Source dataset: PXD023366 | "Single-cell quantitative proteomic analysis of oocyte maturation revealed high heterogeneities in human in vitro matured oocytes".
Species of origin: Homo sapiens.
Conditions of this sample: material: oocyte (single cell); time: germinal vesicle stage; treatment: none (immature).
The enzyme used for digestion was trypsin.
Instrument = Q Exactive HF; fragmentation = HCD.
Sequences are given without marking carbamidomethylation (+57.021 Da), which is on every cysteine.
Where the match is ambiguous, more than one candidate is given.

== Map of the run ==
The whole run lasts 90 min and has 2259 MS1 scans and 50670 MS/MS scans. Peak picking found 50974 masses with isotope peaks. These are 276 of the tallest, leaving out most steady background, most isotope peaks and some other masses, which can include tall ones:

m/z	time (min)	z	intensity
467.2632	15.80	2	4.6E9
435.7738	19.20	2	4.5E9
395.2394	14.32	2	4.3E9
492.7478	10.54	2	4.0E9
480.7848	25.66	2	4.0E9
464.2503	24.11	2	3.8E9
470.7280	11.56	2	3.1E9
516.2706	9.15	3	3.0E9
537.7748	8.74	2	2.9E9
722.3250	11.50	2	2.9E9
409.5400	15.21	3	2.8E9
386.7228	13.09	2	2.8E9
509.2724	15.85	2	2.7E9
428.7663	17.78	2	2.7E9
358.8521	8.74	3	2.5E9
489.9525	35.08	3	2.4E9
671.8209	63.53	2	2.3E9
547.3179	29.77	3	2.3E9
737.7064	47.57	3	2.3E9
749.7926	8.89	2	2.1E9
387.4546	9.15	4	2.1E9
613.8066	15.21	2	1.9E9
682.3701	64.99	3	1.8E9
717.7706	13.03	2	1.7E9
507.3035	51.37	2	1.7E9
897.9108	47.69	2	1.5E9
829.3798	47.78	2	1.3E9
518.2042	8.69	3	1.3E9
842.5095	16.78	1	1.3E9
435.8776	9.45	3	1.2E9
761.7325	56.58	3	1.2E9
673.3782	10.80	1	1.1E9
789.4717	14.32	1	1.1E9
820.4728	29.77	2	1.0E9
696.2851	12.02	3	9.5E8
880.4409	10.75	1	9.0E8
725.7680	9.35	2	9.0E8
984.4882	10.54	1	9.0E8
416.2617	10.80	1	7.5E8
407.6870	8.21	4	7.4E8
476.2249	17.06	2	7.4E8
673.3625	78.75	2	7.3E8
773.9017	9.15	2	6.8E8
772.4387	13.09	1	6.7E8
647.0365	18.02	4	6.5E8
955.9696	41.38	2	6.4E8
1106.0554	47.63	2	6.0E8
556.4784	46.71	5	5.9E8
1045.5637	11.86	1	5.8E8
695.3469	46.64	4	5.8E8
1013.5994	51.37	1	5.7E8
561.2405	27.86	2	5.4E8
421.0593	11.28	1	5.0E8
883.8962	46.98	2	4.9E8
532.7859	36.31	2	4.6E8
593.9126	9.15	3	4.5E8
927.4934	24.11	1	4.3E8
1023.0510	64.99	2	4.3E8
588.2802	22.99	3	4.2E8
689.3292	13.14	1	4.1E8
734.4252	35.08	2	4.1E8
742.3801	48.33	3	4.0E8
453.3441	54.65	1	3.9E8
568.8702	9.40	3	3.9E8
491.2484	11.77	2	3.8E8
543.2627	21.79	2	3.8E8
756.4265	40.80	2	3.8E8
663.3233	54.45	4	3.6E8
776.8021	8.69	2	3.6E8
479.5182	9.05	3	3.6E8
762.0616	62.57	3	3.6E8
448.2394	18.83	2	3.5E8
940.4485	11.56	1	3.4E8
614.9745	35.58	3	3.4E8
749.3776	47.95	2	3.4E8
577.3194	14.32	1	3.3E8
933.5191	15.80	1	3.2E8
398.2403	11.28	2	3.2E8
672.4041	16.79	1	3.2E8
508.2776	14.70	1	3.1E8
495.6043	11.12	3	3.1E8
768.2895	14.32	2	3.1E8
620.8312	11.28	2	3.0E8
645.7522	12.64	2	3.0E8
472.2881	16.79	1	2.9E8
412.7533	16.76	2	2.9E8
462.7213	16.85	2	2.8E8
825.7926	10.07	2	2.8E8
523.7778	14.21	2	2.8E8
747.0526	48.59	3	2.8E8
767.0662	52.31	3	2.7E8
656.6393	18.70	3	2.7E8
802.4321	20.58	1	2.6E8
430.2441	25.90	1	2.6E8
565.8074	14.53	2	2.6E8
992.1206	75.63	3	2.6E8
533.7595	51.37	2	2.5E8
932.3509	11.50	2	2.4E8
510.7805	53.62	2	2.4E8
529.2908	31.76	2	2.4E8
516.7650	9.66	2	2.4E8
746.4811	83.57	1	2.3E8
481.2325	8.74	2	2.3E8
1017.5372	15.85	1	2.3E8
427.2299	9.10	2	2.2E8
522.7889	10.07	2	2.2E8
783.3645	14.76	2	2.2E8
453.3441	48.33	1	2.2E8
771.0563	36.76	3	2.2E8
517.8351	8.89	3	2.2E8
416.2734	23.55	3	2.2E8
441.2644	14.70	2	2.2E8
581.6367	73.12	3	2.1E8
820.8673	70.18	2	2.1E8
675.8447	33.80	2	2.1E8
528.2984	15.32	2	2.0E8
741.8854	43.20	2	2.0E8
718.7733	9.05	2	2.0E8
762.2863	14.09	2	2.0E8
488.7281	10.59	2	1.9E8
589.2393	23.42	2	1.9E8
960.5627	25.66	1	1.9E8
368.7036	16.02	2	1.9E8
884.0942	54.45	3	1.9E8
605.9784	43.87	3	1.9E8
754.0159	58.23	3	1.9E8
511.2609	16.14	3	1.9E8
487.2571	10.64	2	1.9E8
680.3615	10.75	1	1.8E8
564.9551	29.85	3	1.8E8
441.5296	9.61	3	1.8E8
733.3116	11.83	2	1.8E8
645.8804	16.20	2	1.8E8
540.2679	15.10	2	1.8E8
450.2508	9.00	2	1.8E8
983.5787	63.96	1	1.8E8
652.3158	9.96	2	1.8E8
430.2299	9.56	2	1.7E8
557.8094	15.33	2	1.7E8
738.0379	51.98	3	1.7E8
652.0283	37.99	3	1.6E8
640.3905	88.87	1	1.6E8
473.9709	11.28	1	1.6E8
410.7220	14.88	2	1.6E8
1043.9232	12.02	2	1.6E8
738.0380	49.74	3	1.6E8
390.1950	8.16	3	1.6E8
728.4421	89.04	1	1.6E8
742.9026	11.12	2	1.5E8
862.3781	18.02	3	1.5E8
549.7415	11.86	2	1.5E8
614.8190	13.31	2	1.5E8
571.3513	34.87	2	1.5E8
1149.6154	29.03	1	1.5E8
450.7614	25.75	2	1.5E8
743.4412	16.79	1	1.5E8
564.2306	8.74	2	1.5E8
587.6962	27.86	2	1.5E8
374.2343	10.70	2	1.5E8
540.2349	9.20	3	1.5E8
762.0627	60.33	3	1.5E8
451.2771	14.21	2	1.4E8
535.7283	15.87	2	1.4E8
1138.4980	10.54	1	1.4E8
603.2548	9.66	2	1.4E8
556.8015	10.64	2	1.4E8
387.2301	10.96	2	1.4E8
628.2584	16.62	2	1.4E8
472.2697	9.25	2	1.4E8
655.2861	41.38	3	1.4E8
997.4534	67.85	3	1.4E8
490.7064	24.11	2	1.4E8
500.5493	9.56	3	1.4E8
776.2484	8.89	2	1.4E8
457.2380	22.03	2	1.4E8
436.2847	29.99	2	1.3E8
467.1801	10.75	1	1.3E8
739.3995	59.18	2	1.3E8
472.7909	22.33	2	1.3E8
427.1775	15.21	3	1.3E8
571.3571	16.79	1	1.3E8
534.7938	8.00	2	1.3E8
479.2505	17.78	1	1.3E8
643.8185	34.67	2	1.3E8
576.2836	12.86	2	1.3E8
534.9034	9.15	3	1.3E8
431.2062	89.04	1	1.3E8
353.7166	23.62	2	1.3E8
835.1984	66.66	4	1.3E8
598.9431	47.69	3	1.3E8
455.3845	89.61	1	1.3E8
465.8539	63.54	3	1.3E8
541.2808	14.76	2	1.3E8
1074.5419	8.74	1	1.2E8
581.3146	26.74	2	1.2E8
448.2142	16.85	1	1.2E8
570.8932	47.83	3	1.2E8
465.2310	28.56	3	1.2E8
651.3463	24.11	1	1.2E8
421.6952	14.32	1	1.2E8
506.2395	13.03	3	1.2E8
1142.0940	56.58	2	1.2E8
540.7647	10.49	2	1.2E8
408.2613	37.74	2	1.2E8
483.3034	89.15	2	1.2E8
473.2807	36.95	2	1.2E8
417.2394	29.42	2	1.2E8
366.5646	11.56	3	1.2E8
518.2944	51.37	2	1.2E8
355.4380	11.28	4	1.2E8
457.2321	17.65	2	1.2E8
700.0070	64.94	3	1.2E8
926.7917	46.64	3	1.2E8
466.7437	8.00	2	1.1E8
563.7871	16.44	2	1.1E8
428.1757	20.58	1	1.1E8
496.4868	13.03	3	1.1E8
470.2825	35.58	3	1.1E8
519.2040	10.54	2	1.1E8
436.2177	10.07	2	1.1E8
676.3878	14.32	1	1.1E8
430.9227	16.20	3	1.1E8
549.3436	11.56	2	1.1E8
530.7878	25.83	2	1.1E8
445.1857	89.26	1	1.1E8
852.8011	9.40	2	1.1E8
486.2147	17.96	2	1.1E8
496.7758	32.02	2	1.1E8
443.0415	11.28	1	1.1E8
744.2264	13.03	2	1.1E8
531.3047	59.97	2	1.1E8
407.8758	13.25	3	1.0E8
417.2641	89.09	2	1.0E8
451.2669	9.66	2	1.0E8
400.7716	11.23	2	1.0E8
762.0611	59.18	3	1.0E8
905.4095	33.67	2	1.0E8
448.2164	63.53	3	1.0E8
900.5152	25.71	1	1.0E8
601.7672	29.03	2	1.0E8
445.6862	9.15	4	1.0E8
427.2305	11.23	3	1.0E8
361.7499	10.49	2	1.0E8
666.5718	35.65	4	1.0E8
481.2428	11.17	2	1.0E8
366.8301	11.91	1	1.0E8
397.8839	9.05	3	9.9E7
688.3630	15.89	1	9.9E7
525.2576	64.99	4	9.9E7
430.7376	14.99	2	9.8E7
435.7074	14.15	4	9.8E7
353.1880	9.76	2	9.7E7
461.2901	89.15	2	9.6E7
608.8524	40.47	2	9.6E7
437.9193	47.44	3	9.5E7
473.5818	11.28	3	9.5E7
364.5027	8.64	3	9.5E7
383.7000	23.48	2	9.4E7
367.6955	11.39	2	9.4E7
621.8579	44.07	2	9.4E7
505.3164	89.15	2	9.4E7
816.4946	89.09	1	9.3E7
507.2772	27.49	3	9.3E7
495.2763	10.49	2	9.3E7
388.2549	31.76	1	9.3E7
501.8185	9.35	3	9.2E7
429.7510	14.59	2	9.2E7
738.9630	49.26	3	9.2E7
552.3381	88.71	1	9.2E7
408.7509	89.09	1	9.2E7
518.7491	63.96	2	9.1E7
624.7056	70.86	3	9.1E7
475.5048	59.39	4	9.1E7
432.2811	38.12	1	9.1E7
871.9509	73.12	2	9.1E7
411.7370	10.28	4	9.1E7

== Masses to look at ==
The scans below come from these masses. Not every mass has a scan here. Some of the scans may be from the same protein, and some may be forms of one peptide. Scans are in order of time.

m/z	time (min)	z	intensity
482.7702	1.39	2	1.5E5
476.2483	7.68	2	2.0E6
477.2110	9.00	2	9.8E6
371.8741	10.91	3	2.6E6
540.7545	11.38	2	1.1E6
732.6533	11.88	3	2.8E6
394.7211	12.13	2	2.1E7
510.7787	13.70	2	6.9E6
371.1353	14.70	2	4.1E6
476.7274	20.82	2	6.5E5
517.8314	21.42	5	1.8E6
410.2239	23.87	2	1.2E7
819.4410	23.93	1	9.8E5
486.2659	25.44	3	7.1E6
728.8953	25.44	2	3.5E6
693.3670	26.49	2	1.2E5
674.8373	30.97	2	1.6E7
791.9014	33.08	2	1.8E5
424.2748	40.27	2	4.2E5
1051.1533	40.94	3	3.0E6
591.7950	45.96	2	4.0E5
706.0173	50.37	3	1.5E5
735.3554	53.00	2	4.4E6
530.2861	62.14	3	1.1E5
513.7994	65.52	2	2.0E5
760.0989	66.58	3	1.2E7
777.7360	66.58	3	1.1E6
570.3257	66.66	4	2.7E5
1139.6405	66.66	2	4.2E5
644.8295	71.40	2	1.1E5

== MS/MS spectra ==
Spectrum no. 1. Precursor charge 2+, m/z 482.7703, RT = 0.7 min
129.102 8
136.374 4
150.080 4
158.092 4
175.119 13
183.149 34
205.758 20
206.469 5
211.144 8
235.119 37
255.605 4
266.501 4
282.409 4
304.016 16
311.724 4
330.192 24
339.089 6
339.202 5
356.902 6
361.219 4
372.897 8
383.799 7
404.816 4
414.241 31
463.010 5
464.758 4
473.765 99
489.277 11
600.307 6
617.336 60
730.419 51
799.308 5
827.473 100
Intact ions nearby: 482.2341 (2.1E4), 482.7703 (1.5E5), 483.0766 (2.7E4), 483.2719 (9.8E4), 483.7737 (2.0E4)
Best match: HPIQQVSR, probability 0.99
Peak annotations:
| m/z | ion |
|---|---|
| 158.092 | y1-17 |
| 175.119 | y1 |
| 183.149 | internal PI-28 |
| 211.144 | internal PI |
| 235.119 | b2 |
| 330.192 | b3-18 |
| 339.202 | internal PIQ |
| 361.219 | y3 |
| 414.241 | y7(2+) |
| 473.765 | p-18(2+) |
| 489.277 | y4 |
| 600.307 | y5-17 |
| 617.336 | y5 |
| 730.419 | y6 |
| 827.473 | y7 |

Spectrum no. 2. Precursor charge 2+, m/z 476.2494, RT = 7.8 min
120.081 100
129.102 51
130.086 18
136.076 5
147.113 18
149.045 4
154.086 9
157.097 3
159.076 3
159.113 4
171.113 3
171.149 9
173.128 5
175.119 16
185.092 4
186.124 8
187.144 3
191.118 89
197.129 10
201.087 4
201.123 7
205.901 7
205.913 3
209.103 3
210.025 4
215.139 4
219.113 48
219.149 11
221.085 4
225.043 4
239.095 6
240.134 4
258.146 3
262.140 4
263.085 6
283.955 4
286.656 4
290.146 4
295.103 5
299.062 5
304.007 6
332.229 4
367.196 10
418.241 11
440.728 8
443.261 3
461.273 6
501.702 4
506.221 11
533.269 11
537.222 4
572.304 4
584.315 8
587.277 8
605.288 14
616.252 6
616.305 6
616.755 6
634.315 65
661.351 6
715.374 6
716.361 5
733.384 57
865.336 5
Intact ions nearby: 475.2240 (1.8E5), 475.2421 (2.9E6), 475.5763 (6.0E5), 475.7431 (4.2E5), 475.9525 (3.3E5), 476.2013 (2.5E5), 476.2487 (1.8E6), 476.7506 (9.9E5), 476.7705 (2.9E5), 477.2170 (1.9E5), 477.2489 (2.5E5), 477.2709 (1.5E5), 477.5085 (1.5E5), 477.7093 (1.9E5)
Best match: AFVTDRDK, probability 0.99
Peak annotations:
| m/z | ion |
|---|---|
| 120.081 | imm F |
| 129.102 | y1-18 |
| 130.086 | y1-17 |
| 147.113 | y1 |
| 173.128 | internal VT-28 |
| 191.118 | a2 |
| 201.123 | internal VT |
| 219.113 | b2 |
| 262.140 | y2 |
| 367.196 | y6(2+) |
| 418.241 | y3 |
| 440.728 | y7(2+) |
| 533.269 | y4 |
| 616.305 | y5-18 |
| 634.315 | y5 |
| 715.374 | y6-18 |
| 716.361 | y6-17 |
| 733.384 | y6 |

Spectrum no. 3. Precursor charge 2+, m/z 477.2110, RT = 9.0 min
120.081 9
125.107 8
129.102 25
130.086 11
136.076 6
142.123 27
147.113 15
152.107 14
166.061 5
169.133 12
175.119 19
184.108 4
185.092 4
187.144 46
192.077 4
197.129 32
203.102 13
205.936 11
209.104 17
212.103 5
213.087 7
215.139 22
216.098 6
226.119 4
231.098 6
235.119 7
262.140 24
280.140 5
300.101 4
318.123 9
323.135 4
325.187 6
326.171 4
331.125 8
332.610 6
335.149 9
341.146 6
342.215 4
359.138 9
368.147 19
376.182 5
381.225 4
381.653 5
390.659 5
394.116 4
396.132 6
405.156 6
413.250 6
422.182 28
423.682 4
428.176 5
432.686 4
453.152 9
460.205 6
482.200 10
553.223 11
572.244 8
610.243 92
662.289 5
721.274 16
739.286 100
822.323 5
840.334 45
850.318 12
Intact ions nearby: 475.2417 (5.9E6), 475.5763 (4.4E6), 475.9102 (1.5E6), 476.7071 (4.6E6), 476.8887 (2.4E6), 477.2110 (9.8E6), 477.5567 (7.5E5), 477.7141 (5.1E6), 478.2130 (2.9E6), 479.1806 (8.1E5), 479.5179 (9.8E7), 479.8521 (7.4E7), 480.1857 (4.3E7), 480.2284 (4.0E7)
Best match: LTEGMSCR, probability 0.90
Peak annotations:
| m/z | ion |
|---|---|
| 175.119 | y1 |
| 187.144 | a2 |
| 197.129 | b2-18 |
| 203.102 | internal TE-28 |
| 213.087 | internal TE-18 |
| 215.139 | b2 |
| 231.098 | internal TE |
| 318.123 | y2-17 |
| 326.171 | b3-18 |
| 335.149 | y2 |
| 405.156 | y3-17 |
| 422.182 | y3 |
| 553.223 | y4 |
| 610.243 | y5 |
| 721.274 | y6-18 |
| 739.286 | y6 |
| 822.323 | y7-18 |
| 840.334 | y7 |

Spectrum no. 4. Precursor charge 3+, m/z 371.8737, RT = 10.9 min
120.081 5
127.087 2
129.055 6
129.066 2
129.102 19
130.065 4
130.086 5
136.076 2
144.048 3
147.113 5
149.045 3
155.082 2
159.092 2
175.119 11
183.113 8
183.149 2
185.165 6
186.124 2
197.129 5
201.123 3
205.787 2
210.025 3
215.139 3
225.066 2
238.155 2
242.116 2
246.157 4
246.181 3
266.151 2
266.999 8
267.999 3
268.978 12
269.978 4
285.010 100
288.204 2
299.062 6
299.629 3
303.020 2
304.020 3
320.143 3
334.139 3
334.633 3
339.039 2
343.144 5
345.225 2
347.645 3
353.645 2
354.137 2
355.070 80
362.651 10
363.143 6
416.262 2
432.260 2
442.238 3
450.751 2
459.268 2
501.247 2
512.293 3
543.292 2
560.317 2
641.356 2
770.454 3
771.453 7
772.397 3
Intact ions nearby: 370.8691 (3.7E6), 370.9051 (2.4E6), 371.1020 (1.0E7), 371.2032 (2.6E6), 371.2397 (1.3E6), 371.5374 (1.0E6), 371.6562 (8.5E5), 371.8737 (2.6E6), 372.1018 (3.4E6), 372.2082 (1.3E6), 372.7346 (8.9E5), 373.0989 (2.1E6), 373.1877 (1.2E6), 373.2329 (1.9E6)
Best match: NVKPDQWVK, probability 0.90
Peak annotations:
| m/z | ion |
|---|---|
| 129.102 | y1-18 |
| 130.086 | y1-17 |
| 147.113 | y1 |
| 159.092 | imm W |
| 186.124 | a2 |
| 246.181 | y2 |
| 432.260 | y3 |
| 442.238 | y7-17(2+) |
| 450.751 | y7(2+) |
| 543.292 | y4-17 |
| 560.317 | y4 |
| 772.397 | y6 |

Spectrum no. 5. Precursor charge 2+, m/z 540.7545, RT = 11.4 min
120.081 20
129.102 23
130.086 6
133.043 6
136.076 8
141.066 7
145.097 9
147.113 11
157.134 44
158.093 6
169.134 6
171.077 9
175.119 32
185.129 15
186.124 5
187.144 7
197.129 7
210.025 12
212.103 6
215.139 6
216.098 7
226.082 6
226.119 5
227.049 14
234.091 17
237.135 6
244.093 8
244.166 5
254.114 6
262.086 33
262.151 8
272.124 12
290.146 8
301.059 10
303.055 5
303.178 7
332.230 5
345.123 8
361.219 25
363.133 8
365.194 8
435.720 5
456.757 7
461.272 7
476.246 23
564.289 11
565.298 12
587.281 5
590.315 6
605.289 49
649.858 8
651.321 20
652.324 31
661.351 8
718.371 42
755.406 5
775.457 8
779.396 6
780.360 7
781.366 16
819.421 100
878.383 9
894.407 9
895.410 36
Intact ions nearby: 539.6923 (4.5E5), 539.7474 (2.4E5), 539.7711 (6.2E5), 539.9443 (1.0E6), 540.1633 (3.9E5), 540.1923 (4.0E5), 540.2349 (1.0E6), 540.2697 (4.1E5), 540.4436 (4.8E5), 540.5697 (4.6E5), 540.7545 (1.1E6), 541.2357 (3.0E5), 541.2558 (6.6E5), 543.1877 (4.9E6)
Best match: TCTIEDVSR, probability 0.99
Peak annotations:
| m/z | ion |
|---|---|
| 133.043 | imm C(cam) |
| 158.093 | y1-17 |
| 175.119 | y1 |
| 187.144 | internal TI-28 |
| 197.129 | internal TI-18 |
| 215.139 | internal TI |
| 234.091 | a2 |
| 262.086 | b2 |
| 262.151 | y2 |
| 345.123 | b3-18 |
| 361.219 | y3 |
| 363.133 | b3 |
| 476.246 | y4 |
| 587.281 | y5-18 |
| 605.289 | y5 |
| 718.371 | y6 |
| 819.421 | y7 |
Another precursor seems to contribute: ALNESGNAFR, 2+, precursor 539.77. Ions: b2 185.129, y5 564.289, y6 651.321, y7 780.360, y8 894.407

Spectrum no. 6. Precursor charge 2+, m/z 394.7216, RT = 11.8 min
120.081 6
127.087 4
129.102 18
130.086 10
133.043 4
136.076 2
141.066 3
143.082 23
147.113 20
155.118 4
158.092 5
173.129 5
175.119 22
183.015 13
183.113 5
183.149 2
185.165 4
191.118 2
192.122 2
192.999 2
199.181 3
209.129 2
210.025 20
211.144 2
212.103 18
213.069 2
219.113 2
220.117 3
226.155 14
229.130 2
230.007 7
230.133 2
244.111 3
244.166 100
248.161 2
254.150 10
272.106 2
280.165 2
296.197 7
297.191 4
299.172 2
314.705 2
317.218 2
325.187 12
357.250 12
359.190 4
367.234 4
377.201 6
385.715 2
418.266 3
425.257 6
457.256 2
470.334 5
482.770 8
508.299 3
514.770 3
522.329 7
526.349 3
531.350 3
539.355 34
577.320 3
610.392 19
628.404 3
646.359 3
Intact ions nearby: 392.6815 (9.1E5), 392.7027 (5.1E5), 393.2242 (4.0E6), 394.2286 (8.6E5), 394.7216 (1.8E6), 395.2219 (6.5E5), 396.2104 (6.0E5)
Best match: CPLTGLK, probability 0.90
Peak annotations:
| m/z | ion |
|---|---|
| 129.102 | y1-18 |
| 130.086 | y1-17 |
| 133.043 | a1 |
| 147.113 | y1 |
| 314.705 | y6(2+) |
| 317.218 | y3 |
| 385.715 | p-18(2+) |
| 418.266 | y4 |
| 531.350 | y5 |
| 610.392 | y6-18 |
| 628.404 | y6 |

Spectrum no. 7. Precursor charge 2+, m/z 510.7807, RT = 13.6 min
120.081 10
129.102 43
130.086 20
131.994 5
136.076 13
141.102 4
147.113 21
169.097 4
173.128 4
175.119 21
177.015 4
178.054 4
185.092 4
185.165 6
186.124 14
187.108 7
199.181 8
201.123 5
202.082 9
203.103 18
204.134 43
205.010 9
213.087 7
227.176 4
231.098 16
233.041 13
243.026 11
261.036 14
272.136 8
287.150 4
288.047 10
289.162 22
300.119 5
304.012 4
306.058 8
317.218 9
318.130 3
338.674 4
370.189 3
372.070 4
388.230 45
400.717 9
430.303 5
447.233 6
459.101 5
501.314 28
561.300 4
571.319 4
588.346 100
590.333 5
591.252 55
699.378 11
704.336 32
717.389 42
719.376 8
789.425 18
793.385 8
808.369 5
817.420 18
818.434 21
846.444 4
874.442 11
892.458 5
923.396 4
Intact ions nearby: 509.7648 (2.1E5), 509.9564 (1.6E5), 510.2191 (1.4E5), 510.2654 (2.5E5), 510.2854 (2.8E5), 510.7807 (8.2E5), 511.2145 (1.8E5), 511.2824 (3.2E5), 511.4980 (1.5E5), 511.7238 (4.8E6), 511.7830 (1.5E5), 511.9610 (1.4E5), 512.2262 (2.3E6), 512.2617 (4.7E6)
Best match: FRDGDILGK, probability 0.99
Peak annotations:
| m/z | ion |
|---|---|
| 120.081 | imm F |
| 129.102 | y1-18 |
| 130.086 | y1-17 |
| 147.113 | y1 |
| 186.124 | y2-18 |
| 187.108 | y2-17 |
| 204.134 | y2 |
| 287.150 | b2-17 |
| 317.218 | y3 |
| 430.303 | y4 |
| 591.252 | b5 |
| 704.336 | b6 |
| 789.425 | a7 |
| 817.420 | b7 |
| 846.444 | a8 |
| 874.442 | b8 |

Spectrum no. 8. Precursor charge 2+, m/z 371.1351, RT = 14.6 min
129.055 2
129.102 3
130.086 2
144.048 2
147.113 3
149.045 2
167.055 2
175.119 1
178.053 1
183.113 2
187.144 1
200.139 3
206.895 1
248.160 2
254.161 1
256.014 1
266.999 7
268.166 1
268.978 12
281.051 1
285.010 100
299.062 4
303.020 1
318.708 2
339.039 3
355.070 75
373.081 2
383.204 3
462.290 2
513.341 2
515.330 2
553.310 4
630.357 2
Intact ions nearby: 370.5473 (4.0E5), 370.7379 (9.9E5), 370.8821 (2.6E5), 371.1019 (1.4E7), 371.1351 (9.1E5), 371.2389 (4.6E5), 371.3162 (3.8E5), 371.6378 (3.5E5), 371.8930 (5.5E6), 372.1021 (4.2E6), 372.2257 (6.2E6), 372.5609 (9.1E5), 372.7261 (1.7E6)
Best match: unidentified

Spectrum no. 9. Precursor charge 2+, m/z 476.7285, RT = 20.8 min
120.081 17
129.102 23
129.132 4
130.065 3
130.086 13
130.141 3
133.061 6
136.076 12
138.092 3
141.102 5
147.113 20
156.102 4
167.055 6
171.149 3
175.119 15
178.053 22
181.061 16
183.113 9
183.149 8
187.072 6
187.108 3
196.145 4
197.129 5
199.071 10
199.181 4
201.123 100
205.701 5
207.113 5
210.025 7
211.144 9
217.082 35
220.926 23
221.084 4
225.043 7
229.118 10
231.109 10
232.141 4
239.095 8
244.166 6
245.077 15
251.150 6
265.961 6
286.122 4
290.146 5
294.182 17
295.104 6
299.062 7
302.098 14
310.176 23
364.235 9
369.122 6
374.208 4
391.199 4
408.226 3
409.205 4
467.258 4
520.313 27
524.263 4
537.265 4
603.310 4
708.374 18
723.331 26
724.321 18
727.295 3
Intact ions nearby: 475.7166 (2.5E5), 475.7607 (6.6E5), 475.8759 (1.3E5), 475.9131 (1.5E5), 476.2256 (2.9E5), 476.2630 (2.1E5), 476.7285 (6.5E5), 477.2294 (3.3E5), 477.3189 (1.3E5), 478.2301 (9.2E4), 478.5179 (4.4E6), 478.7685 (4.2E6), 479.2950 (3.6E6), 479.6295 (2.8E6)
Best match: DEGMPIYK, probability 0.99
Peak annotations:
| m/z | ion |
|---|---|
| 129.102 | y1-18 |
| 130.086 | y1-17 |
| 136.076 | imm Y |
| 147.113 | y1 |
| 217.082 | a2 |
| 245.077 | b2 |
| 286.122 | internal GMP |
| 302.098 | b3 |
| 310.176 | y2 |
| 374.208 | internal PIY |
| 520.313 | y4 |
| 708.374 | y6 |

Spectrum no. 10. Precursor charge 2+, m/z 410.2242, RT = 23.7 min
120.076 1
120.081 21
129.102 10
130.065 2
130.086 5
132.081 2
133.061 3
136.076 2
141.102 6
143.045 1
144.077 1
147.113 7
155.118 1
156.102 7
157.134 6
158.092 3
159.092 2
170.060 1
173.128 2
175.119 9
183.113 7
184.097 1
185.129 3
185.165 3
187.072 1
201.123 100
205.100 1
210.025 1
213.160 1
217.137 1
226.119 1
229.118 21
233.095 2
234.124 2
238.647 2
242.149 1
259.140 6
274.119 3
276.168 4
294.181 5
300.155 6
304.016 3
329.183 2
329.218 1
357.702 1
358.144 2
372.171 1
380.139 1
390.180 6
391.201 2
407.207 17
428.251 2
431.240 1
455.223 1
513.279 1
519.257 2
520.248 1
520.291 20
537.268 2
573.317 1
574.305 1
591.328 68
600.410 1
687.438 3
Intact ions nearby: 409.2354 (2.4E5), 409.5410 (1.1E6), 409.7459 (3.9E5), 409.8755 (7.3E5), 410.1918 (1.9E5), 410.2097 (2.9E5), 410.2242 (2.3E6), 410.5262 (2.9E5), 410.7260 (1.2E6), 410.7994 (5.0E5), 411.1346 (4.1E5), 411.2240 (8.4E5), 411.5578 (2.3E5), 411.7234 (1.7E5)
Best match: DIAIMTR, probability 0.99
Peak annotations:
| m/z | ion |
|---|---|
| 157.134 | internal IA-28 |
| 158.092 | y1-17 |
| 175.119 | y1 |
| 185.129 | internal IA |
| 201.123 | a2 |
| 205.100 | internal MT-28 |
| 229.118 | b2 |
| 233.095 | internal MT |
| 259.140 | y2-17 |
| 276.168 | y2 |
| 300.155 | b3 |
| 390.180 | y3-17 |
| 407.207 | y3 |
| 520.291 | y4 |
| 573.317 | y5-18 |
| 574.305 | y5-17 |
| 591.328 | y5 |

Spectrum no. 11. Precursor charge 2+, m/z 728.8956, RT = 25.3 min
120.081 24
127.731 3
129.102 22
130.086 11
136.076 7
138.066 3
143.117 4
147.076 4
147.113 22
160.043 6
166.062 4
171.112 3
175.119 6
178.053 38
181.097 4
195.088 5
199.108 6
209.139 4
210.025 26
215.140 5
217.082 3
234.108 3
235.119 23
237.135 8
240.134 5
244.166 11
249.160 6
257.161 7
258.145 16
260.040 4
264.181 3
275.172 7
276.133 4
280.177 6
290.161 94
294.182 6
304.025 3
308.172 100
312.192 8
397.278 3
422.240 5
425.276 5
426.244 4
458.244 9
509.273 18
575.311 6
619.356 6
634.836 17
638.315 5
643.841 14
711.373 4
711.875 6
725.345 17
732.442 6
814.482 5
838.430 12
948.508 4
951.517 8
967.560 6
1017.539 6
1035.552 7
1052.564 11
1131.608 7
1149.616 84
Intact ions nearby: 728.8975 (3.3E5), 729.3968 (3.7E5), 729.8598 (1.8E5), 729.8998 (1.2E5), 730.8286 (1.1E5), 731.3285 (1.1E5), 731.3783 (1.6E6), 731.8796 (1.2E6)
Best match: GIHPTIISESFQK, probability 0.99
Peak annotations:
| m/z | ion |
|---|---|
| 120.081 | imm F |
| 129.102 | y1-18 |
| 130.086 | y1-17 |
| 143.117 | a2 |
| 147.113 | y1 |
| 171.112 | b2 |
| 181.097 | internal PT-18 |
| 199.108 | internal PT |
| 215.140 | internal TI |
| 217.082 | internal SE |
| 235.119 | internal HP |
| 257.161 | y2-18 |
| 258.145 | y2-17 |
| 275.172 | y2 |
| 276.133 | internal FQ |
| 280.177 | a3 |
| 290.161 | b3-18 |
| 294.182 | internal PTI-18 |
| 308.172 | b3 |
| 312.192 | internal PTI |
| 422.240 | y3 |
| 425.276 | internal PTII |
| 509.273 | y4 |
| 575.311 | y10(2+) |
| 619.356 | b6 |
| 634.836 | y11-18(2+) |
| 638.315 | y5 |
| 643.841 | y11(2+) |
| 725.345 | y6 |
| 732.442 | b7 |
| 838.430 | y7 |
| 948.508 | b9 |
| 951.517 | y8 |
| 1017.539 | b10-18 |
| 1035.552 | b10 |
| 1052.564 | y9 |
| 1131.608 | y10-18 |
| 1149.616 | y10 |

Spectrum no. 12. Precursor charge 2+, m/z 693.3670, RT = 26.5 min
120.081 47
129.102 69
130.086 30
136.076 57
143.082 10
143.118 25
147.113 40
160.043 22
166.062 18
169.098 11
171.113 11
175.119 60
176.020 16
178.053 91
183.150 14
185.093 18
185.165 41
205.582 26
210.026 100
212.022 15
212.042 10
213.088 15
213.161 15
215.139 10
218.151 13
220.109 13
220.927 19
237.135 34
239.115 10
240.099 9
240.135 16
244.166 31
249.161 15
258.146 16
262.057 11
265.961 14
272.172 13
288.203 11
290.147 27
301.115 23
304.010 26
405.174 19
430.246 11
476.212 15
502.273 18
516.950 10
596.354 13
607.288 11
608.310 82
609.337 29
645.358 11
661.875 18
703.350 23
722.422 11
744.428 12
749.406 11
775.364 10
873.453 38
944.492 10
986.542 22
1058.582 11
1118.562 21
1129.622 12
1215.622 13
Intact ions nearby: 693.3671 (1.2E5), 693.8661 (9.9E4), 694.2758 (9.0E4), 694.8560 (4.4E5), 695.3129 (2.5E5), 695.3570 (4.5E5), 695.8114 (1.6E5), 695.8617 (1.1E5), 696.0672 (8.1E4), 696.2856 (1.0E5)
Best match: GIPDSGHLYASIR, probability 0.99
Peak annotations:
| m/z | ion |
|---|---|
| 136.076 | imm Y |
| 143.118 | a2 |
| 171.113 | b2 |
| 175.119 | y1 |
| 288.203 | y2 |
| 430.246 | y7(2+) |
| 502.273 | y9(2+) |
| 607.288 | internal PDSGHL |
| 608.310 | y11(2+) |
| 609.337 | y5 |
| 722.422 | y6 |
| 1118.562 | y10 |
| 1215.622 | y11 |

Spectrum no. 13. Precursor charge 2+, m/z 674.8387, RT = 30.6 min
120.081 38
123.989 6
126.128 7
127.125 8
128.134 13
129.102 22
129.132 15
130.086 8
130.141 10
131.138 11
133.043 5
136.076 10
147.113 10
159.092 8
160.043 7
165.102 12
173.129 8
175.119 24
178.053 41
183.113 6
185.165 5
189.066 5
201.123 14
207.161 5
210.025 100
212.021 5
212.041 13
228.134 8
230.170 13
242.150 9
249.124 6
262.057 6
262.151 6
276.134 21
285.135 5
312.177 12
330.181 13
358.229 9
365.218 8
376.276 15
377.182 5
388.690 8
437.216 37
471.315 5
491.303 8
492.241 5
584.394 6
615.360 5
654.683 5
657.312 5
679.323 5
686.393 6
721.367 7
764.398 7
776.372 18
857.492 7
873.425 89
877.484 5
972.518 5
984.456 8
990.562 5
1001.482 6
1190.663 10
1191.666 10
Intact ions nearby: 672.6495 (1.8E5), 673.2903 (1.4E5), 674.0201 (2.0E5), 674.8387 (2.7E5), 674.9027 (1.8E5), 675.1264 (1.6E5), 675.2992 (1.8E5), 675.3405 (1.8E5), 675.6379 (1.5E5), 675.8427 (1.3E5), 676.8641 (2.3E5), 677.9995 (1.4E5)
Best match: VTFQPPSSIGCR, probability 0.99
Peak annotations:
| m/z | ion |
|---|---|
| 120.081 | imm F |
| 133.043 | imm C(cam) |
| 173.129 | a2 |
| 175.119 | y1 |
| 183.113 | b2-18 |
| 201.123 | b2 |
| 330.181 | b3-18 |
| 377.182 | internal TFQ |
| 388.690 | y7(2+) |
| 437.216 | y8(2+) |
| 492.241 | y9-18(2+) |
| 679.323 | y6 |
| 776.372 | y7 |
| 873.425 | y8 |
| 984.456 | y9-17 |
| 1001.482 | y9 |

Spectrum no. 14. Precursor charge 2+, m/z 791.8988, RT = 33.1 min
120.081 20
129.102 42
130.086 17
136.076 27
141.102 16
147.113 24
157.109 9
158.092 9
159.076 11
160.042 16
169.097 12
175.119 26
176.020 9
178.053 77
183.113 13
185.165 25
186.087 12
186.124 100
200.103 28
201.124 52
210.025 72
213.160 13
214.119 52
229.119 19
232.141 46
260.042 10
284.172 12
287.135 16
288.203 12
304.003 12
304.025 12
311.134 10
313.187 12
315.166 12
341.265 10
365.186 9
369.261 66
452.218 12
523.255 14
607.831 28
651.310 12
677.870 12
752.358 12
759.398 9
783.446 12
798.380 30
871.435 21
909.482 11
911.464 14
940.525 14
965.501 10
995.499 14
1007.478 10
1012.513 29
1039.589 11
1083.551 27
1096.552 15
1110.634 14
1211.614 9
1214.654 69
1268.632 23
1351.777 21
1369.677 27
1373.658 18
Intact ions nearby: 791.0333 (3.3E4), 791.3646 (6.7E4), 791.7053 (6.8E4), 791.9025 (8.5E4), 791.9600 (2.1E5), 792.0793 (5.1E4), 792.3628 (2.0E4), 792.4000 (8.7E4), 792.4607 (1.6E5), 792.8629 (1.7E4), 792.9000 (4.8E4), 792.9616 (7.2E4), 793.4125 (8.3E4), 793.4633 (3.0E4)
Best match: NVTGQATLFQASSMK, probability 0.99
Peak annotations:
| m/z | ion |
|---|---|
| 120.081 | imm F |
| 129.102 | y1-18 |
| 130.086 | y1-17 |
| 147.113 | y1 |
| 186.124 | a2 |
| 214.119 | b2 |
| 287.135 | internal TGQ |
| 315.166 | b3 |
| 365.186 | y3 |
| 452.218 | y4 |
| 523.255 | y5 |
| 651.310 | y6 |
| 798.380 | y7 |
| 911.464 | y8 |
| 1012.513 | y9 |
| 1083.551 | y10 |
| 1211.614 | y11 |
| 1268.632 | y12 |
| 1369.677 | y13 |

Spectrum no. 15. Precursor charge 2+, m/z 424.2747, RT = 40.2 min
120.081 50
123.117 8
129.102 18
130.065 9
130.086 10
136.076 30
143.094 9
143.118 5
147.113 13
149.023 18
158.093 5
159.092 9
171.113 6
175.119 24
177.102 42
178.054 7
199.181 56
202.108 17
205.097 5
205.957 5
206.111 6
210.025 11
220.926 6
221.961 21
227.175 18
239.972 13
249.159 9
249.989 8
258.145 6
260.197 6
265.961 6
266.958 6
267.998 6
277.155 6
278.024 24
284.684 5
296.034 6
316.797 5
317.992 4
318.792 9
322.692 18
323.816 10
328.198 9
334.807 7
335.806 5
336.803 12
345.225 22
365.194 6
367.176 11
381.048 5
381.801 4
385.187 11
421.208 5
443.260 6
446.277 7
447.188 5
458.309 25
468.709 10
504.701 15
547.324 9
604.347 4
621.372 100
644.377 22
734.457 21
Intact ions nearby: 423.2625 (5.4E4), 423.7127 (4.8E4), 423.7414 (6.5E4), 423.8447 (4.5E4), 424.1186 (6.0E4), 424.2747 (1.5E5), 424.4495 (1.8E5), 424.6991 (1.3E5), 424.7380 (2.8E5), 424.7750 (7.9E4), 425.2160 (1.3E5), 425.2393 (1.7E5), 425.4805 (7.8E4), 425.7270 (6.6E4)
Best match: LLYLGIR, probability 0.99
Peak annotations:
| m/z | ion |
|---|---|
| 136.076 | imm Y |
| 158.093 | y1-17 |
| 175.119 | y1 |
| 199.181 | a2 |
| 227.175 | b2 |
| 328.198 | y3-17 |
| 345.225 | y3 |
| 458.309 | y4 |
| 604.347 | y5-17 |
| 621.372 | y5 |
| 734.457 | y6 |

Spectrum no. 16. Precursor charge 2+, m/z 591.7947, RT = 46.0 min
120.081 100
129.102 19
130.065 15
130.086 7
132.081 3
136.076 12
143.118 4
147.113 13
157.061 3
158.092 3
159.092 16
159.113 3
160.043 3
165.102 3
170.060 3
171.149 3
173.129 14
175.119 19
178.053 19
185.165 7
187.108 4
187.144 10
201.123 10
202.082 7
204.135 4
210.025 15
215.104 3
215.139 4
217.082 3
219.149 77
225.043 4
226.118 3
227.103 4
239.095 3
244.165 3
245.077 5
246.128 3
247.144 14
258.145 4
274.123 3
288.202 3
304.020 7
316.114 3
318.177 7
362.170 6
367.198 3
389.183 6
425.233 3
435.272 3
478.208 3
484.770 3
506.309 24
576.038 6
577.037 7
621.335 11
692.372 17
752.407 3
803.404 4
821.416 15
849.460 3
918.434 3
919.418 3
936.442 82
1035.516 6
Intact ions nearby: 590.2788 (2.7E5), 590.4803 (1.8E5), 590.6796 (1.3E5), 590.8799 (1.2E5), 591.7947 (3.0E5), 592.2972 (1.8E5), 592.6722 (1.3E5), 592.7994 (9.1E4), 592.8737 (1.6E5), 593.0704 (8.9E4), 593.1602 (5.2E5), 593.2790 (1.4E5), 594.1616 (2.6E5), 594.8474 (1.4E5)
Best match: FVDEADAFLR, probability 0.99
Peak annotations:
| m/z | ion |
|---|---|
| 120.081 | imm F |
| 158.092 | y1-17 |
| 175.119 | y1 |
| 187.108 | internal VD-28 |
| 215.104 | internal VD |
| 217.082 | internal DE-28 |
| 219.149 | a2 |
| 245.077 | internal DE |
| 247.144 | b2 |
| 288.202 | y2 |
| 316.114 | internal DEA |
| 362.170 | b3 |
| 435.272 | y3 |
| 506.309 | y4 |
| 621.335 | y5 |
| 692.372 | y6 |
| 803.404 | y7-18 |
| 821.416 | y7 |
| 918.434 | y8-18 |
| 919.418 | y8-17 |
| 936.442 | y8 |
| 1035.516 | y9 |

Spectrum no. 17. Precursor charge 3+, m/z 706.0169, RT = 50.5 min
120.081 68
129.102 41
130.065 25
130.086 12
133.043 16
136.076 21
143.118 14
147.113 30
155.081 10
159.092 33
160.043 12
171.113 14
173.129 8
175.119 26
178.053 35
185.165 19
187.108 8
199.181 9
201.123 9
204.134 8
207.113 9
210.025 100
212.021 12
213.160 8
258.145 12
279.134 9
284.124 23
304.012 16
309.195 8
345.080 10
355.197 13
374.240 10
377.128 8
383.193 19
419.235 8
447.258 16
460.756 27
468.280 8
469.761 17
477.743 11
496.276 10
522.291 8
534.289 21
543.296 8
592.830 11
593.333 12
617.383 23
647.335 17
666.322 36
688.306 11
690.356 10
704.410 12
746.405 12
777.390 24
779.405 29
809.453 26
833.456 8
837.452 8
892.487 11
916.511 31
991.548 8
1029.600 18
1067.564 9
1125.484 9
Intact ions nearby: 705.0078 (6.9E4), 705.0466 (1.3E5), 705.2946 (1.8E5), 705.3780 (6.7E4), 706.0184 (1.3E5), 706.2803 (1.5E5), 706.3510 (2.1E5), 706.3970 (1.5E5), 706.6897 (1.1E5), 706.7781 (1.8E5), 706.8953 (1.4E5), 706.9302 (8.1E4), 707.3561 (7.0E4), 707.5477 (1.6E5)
Best match: FSCLGTTDKDVLISEFQR, probability 0.90
Peak annotations:
| m/z | ion |
|---|---|
| 120.081 | imm F |
| 133.043 | imm C(cam) |
| 175.119 | y1 |
| 207.113 | a2 |
| 377.128 | b3-18 |
| 496.276 | y8(2+) |
| 666.322 | y5 |
| 779.405 | y6 |
| 892.487 | y7 |
| 991.548 | y8 |
| 1125.484 | b10 |

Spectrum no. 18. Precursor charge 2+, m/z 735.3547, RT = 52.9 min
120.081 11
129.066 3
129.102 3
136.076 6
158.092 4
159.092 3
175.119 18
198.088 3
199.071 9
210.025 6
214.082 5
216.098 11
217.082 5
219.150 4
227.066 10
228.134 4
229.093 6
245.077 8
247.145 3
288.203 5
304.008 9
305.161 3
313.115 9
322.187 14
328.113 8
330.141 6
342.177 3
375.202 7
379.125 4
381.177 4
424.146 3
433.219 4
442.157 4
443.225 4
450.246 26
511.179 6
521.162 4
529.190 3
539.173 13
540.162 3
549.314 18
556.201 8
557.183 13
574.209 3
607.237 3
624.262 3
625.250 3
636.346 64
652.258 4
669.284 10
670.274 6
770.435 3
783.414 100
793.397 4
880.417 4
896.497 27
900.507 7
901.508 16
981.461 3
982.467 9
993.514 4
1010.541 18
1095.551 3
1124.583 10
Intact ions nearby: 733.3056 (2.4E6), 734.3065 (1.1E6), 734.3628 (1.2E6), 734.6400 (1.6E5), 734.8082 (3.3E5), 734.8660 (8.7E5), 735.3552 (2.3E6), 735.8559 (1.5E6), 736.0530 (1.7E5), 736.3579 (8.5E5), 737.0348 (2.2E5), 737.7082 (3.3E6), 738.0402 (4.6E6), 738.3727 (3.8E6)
Best match: EDTNNLFSVQFR, probability 0.99
Peak annotations:
| m/z | ion |
|---|---|
| 120.081 | imm F |
| 158.092 | y1-17 |
| 175.119 | y1 |
| 198.088 | internal TN-18 |
| 216.098 | internal TN |
| 217.082 | a2 |
| 227.066 | b2-18 |
| 228.134 | internal NL |
| 229.093 | internal NN |
| 245.077 | b2 |
| 305.161 | y2-17 |
| 322.187 | y2 |
| 328.113 | b3-18 |
| 330.141 | internal TNN |
| 342.177 | internal NNL |
| 375.202 | internal NLF |
| 433.219 | y3-17 |
| 442.157 | b4-18 |
| 443.225 | internal TNNL |
| 450.246 | y3 |
| 549.314 | y4 |
| 556.201 | b5-18 |
| 557.183 | b5-17 |
| 574.209 | b5 |
| 636.346 | y5 |
| 669.284 | b6-18 |
| 670.274 | b6-17 |
| 783.414 | y6 |
| 896.497 | y7 |
| 993.514 | y8-17 |
| 1010.541 | y8 |
| 1124.583 | y9 |

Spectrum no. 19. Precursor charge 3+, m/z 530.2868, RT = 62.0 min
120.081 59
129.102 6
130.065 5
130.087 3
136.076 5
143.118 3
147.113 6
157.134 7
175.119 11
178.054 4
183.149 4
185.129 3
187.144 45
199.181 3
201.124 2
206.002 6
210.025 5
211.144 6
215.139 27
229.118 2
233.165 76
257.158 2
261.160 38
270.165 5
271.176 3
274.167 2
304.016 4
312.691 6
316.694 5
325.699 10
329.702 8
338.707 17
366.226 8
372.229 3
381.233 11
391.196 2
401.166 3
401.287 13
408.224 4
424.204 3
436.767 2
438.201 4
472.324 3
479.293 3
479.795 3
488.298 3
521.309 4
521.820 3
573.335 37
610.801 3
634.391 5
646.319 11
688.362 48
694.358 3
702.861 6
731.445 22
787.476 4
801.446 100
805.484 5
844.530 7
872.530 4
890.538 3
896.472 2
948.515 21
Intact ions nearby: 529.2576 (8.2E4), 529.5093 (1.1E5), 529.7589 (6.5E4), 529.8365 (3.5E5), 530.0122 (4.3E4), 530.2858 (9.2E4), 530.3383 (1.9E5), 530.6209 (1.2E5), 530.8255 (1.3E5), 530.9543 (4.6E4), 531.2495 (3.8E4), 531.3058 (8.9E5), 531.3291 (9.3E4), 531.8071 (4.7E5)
Best match: unidentified

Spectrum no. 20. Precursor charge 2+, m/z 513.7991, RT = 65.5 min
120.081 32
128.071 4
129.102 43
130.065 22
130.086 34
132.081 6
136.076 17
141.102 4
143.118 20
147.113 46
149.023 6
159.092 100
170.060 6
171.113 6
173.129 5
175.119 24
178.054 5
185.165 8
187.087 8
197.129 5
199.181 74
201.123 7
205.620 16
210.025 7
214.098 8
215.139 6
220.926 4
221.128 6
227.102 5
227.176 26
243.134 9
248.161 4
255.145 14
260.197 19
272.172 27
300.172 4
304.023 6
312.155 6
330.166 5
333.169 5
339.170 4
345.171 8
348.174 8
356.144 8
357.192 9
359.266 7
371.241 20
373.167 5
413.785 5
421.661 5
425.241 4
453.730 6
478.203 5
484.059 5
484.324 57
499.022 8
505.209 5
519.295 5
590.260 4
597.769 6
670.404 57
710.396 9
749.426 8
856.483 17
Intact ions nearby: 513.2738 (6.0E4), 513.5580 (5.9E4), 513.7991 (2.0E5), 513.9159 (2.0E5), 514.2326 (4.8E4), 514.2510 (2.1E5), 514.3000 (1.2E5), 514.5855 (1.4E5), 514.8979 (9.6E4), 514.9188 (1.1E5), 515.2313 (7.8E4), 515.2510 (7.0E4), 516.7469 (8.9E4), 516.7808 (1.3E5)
Best match: GLWWLVPR, probability 0.99
Peak annotations:
| m/z | ion |
|---|---|
| 143.118 | a2 |
| 159.092 | imm W |
| 171.113 | b2 |
| 175.119 | y1 |
| 255.145 | y2-17 |
| 272.172 | y2 |
| 357.192 | b3 |
| 371.241 | y3 |
| 484.324 | y4 |
| 670.404 | y5 |
| 856.483 | y6 |

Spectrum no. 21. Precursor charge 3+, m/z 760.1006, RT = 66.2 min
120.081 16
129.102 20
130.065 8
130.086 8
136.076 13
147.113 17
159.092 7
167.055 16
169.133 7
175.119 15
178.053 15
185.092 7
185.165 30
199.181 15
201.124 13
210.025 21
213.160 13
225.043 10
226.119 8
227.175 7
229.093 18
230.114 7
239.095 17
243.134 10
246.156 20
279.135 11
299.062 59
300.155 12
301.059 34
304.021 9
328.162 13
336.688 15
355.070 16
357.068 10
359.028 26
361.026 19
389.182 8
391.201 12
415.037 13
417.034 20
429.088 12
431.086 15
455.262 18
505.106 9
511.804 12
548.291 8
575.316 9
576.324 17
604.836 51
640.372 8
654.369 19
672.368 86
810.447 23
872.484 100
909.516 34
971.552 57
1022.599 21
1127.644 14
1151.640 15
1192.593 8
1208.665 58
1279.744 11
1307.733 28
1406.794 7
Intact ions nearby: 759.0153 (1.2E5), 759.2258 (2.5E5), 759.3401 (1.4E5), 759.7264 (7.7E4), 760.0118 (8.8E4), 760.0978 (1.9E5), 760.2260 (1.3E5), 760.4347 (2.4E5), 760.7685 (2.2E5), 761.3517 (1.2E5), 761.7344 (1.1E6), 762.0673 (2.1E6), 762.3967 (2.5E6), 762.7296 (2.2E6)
Best match: LLSRPQDVLEGVVLSPSLEAR, probability 0.99
Peak annotations:
| m/z | ion |
|---|---|
| 175.119 | y1 |
| 185.092 | internal SP |
| 185.165 | internal VL-28 |
| 199.181 | a2 |
| 201.124 | internal LS |
| 213.160 | internal VL |
| 226.119 | internal PQ |
| 227.175 | b2 |
| 243.134 | internal LE |
| 246.156 | y2 |
| 300.155 | internal LEG |
| 336.688 | y6(2+) |
| 455.262 | b8(2+) |
| 511.804 | b9(2+) |
| 575.316 | y5 |
| 576.324 | b10(2+) |
| 604.836 | b11(2+) |
| 654.369 | b12(2+) |
| 672.368 | y6 |
| 810.447 | b7 |
| 872.484 | y8 |
| 909.516 | b8 |
| 971.552 | y9 |
| 1022.599 | b9 |
| 1127.644 | y11 |
| 1151.640 | b10 |
| 1208.665 | b11 |
| 1279.744 | a12 |
| 1307.733 | b12 |
| 1406.794 | b13 |

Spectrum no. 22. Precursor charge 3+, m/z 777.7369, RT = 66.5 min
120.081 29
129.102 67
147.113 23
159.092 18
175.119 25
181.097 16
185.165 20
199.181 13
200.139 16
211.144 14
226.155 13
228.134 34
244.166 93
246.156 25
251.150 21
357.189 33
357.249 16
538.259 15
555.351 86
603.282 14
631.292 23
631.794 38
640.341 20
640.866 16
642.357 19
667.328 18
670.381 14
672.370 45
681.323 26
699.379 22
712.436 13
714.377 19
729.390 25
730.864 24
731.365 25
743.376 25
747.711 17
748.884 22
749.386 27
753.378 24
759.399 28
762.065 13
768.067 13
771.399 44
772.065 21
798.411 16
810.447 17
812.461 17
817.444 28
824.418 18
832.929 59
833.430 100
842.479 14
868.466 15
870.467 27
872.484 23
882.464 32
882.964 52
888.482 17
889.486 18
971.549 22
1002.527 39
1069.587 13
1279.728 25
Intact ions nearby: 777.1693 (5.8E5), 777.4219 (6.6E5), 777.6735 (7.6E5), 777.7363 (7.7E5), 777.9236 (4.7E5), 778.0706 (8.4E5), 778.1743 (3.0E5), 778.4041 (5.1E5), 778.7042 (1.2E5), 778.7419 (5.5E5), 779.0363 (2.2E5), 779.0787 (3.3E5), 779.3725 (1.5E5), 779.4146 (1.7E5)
Best match: LLSRPQDVLEGVVLSPSLEAR with an iron(III) ion in place of three protons (+52.911 Da); the site is not settled, probability 0.40; none of these, probability 0.60
Peak annotations:
| m/z | ion |
|---|---|
| 175.119 | y1 |
| 199.181 | a2 |
| 246.156 | y2 |
| 357.189 | y3-18 |
| 538.259 | b9(2+) |
| 631.292 | b11(2+) |
| 672.370 | y6 |
| 759.399 | y7 |
| 772.065 | p-17(3+) |
| 872.484 | y8 |
| 971.549 | y9 |

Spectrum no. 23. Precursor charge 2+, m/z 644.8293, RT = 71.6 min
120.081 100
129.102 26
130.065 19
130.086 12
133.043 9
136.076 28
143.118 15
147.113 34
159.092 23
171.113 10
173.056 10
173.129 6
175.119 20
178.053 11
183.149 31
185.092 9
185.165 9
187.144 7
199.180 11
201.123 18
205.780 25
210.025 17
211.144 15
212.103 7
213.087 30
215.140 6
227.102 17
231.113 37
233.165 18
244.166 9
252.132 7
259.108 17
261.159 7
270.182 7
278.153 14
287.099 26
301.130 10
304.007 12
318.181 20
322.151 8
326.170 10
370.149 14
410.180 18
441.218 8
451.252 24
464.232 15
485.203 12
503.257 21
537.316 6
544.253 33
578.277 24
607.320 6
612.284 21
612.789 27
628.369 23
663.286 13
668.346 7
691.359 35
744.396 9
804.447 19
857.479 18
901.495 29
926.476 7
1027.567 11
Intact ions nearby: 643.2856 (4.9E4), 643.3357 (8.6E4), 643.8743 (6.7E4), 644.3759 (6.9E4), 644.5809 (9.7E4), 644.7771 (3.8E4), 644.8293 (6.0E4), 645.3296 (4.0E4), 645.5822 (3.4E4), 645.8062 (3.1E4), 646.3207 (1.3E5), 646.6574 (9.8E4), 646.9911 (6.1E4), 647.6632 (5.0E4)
Best match: YFSSLHIHER, probability 0.45; none of these, probability 0.55
Peak annotations:
| m/z | ion |
|---|---|
| 120.081 | imm F |
| 136.076 | imm Y |
| 175.119 | y1 |
| 441.218 | y3 |
| 485.203 | b4 |
| 691.359 | y5 |
| 804.447 | y6 |

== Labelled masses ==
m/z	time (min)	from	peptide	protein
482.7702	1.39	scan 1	HPIQQVSR	ATAD3C
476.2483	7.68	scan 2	AFVTDRDK	ATAD3C (or a close relative)
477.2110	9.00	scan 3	LTEGMSCR	ATAD3C
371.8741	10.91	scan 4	NVKPDQWVK	NPEPPS
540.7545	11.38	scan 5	TCTIEDVSR	UHRF2
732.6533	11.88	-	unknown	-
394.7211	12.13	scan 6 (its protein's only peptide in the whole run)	CPLTGLK	TRAPPC8 (rests on one peptide)
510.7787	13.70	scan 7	FRDGDILGK	HSPE1
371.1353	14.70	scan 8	unknown	-
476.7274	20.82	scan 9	DEGMPIYK	DNAJA4
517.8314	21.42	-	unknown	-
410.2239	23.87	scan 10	DIAIMTR	ATAD3C
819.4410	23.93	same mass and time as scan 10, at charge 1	DIAIMTR	ATAD3C
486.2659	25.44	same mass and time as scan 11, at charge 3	GIHPTIISESFQK	CCT4
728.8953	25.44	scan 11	GIHPTIISESFQK	CCT4
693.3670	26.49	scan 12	GIPDSGHLYASIR	PITRM1
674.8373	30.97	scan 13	VTFQPPSSIGCR	SHTN1
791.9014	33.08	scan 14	NVTGQATLFQASSMK	PHACTR3
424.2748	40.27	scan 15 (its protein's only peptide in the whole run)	LLYLGIR	OPA3 (rests on one peptide)
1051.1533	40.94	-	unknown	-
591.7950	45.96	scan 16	FVDEADAFLR	ATAD3C (or a close relative)
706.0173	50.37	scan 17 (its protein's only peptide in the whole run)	FSCLGTTDKDVLISEFQR	ILRUN (rests on one peptide)
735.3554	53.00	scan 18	EDTNNLFSVQFR	PITRM1
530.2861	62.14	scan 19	unknown	-
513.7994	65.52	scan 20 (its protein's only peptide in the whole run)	GLWWLVPR	OPALIN (rests on one peptide)
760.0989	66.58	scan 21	LLSRPQDVLEGVVLSPSLEAR	ATAD3C (or a close relative)
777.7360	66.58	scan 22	LLSRPQDVLEGVVLSPSLEAR, carrying an iron(III) ion in place of three protons (+52.911 Da) at an undetermined site (only a guess)	ATAD3C (or a close relative), if the peptide is right
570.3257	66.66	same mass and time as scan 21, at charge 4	LLSRPQDVLEGVVLSPSLEAR	ATAD3C (or a close relative)
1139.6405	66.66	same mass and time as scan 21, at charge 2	LLSRPQDVLEGVVLSPSLEAR	ATAD3C (or a close relative)
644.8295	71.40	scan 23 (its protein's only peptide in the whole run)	YFSSLHIHER (only a guess)	ZNF20, if the peptide is right (rests on one peptide)

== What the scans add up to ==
- Scans 1, 2, 3, 10, 16 and 21: 6 peptides of ATPase family AAA domain-containing protein 3C (ATAD3C, Q5T2N8). These scans cover residues 63-70, 123-130, 132-152, 155-161, 234-243 and 346-353 of its 411 residues. 3 of the peptides could also come from a close relative. Scan 22 may belong here too.
- Scans 12 and 18: 2 peptides of Presequence protease, mitochondrial (PITRM1, Q5JRX3). These scans cover residues 82-93 and 713-725 of its 1037 residues.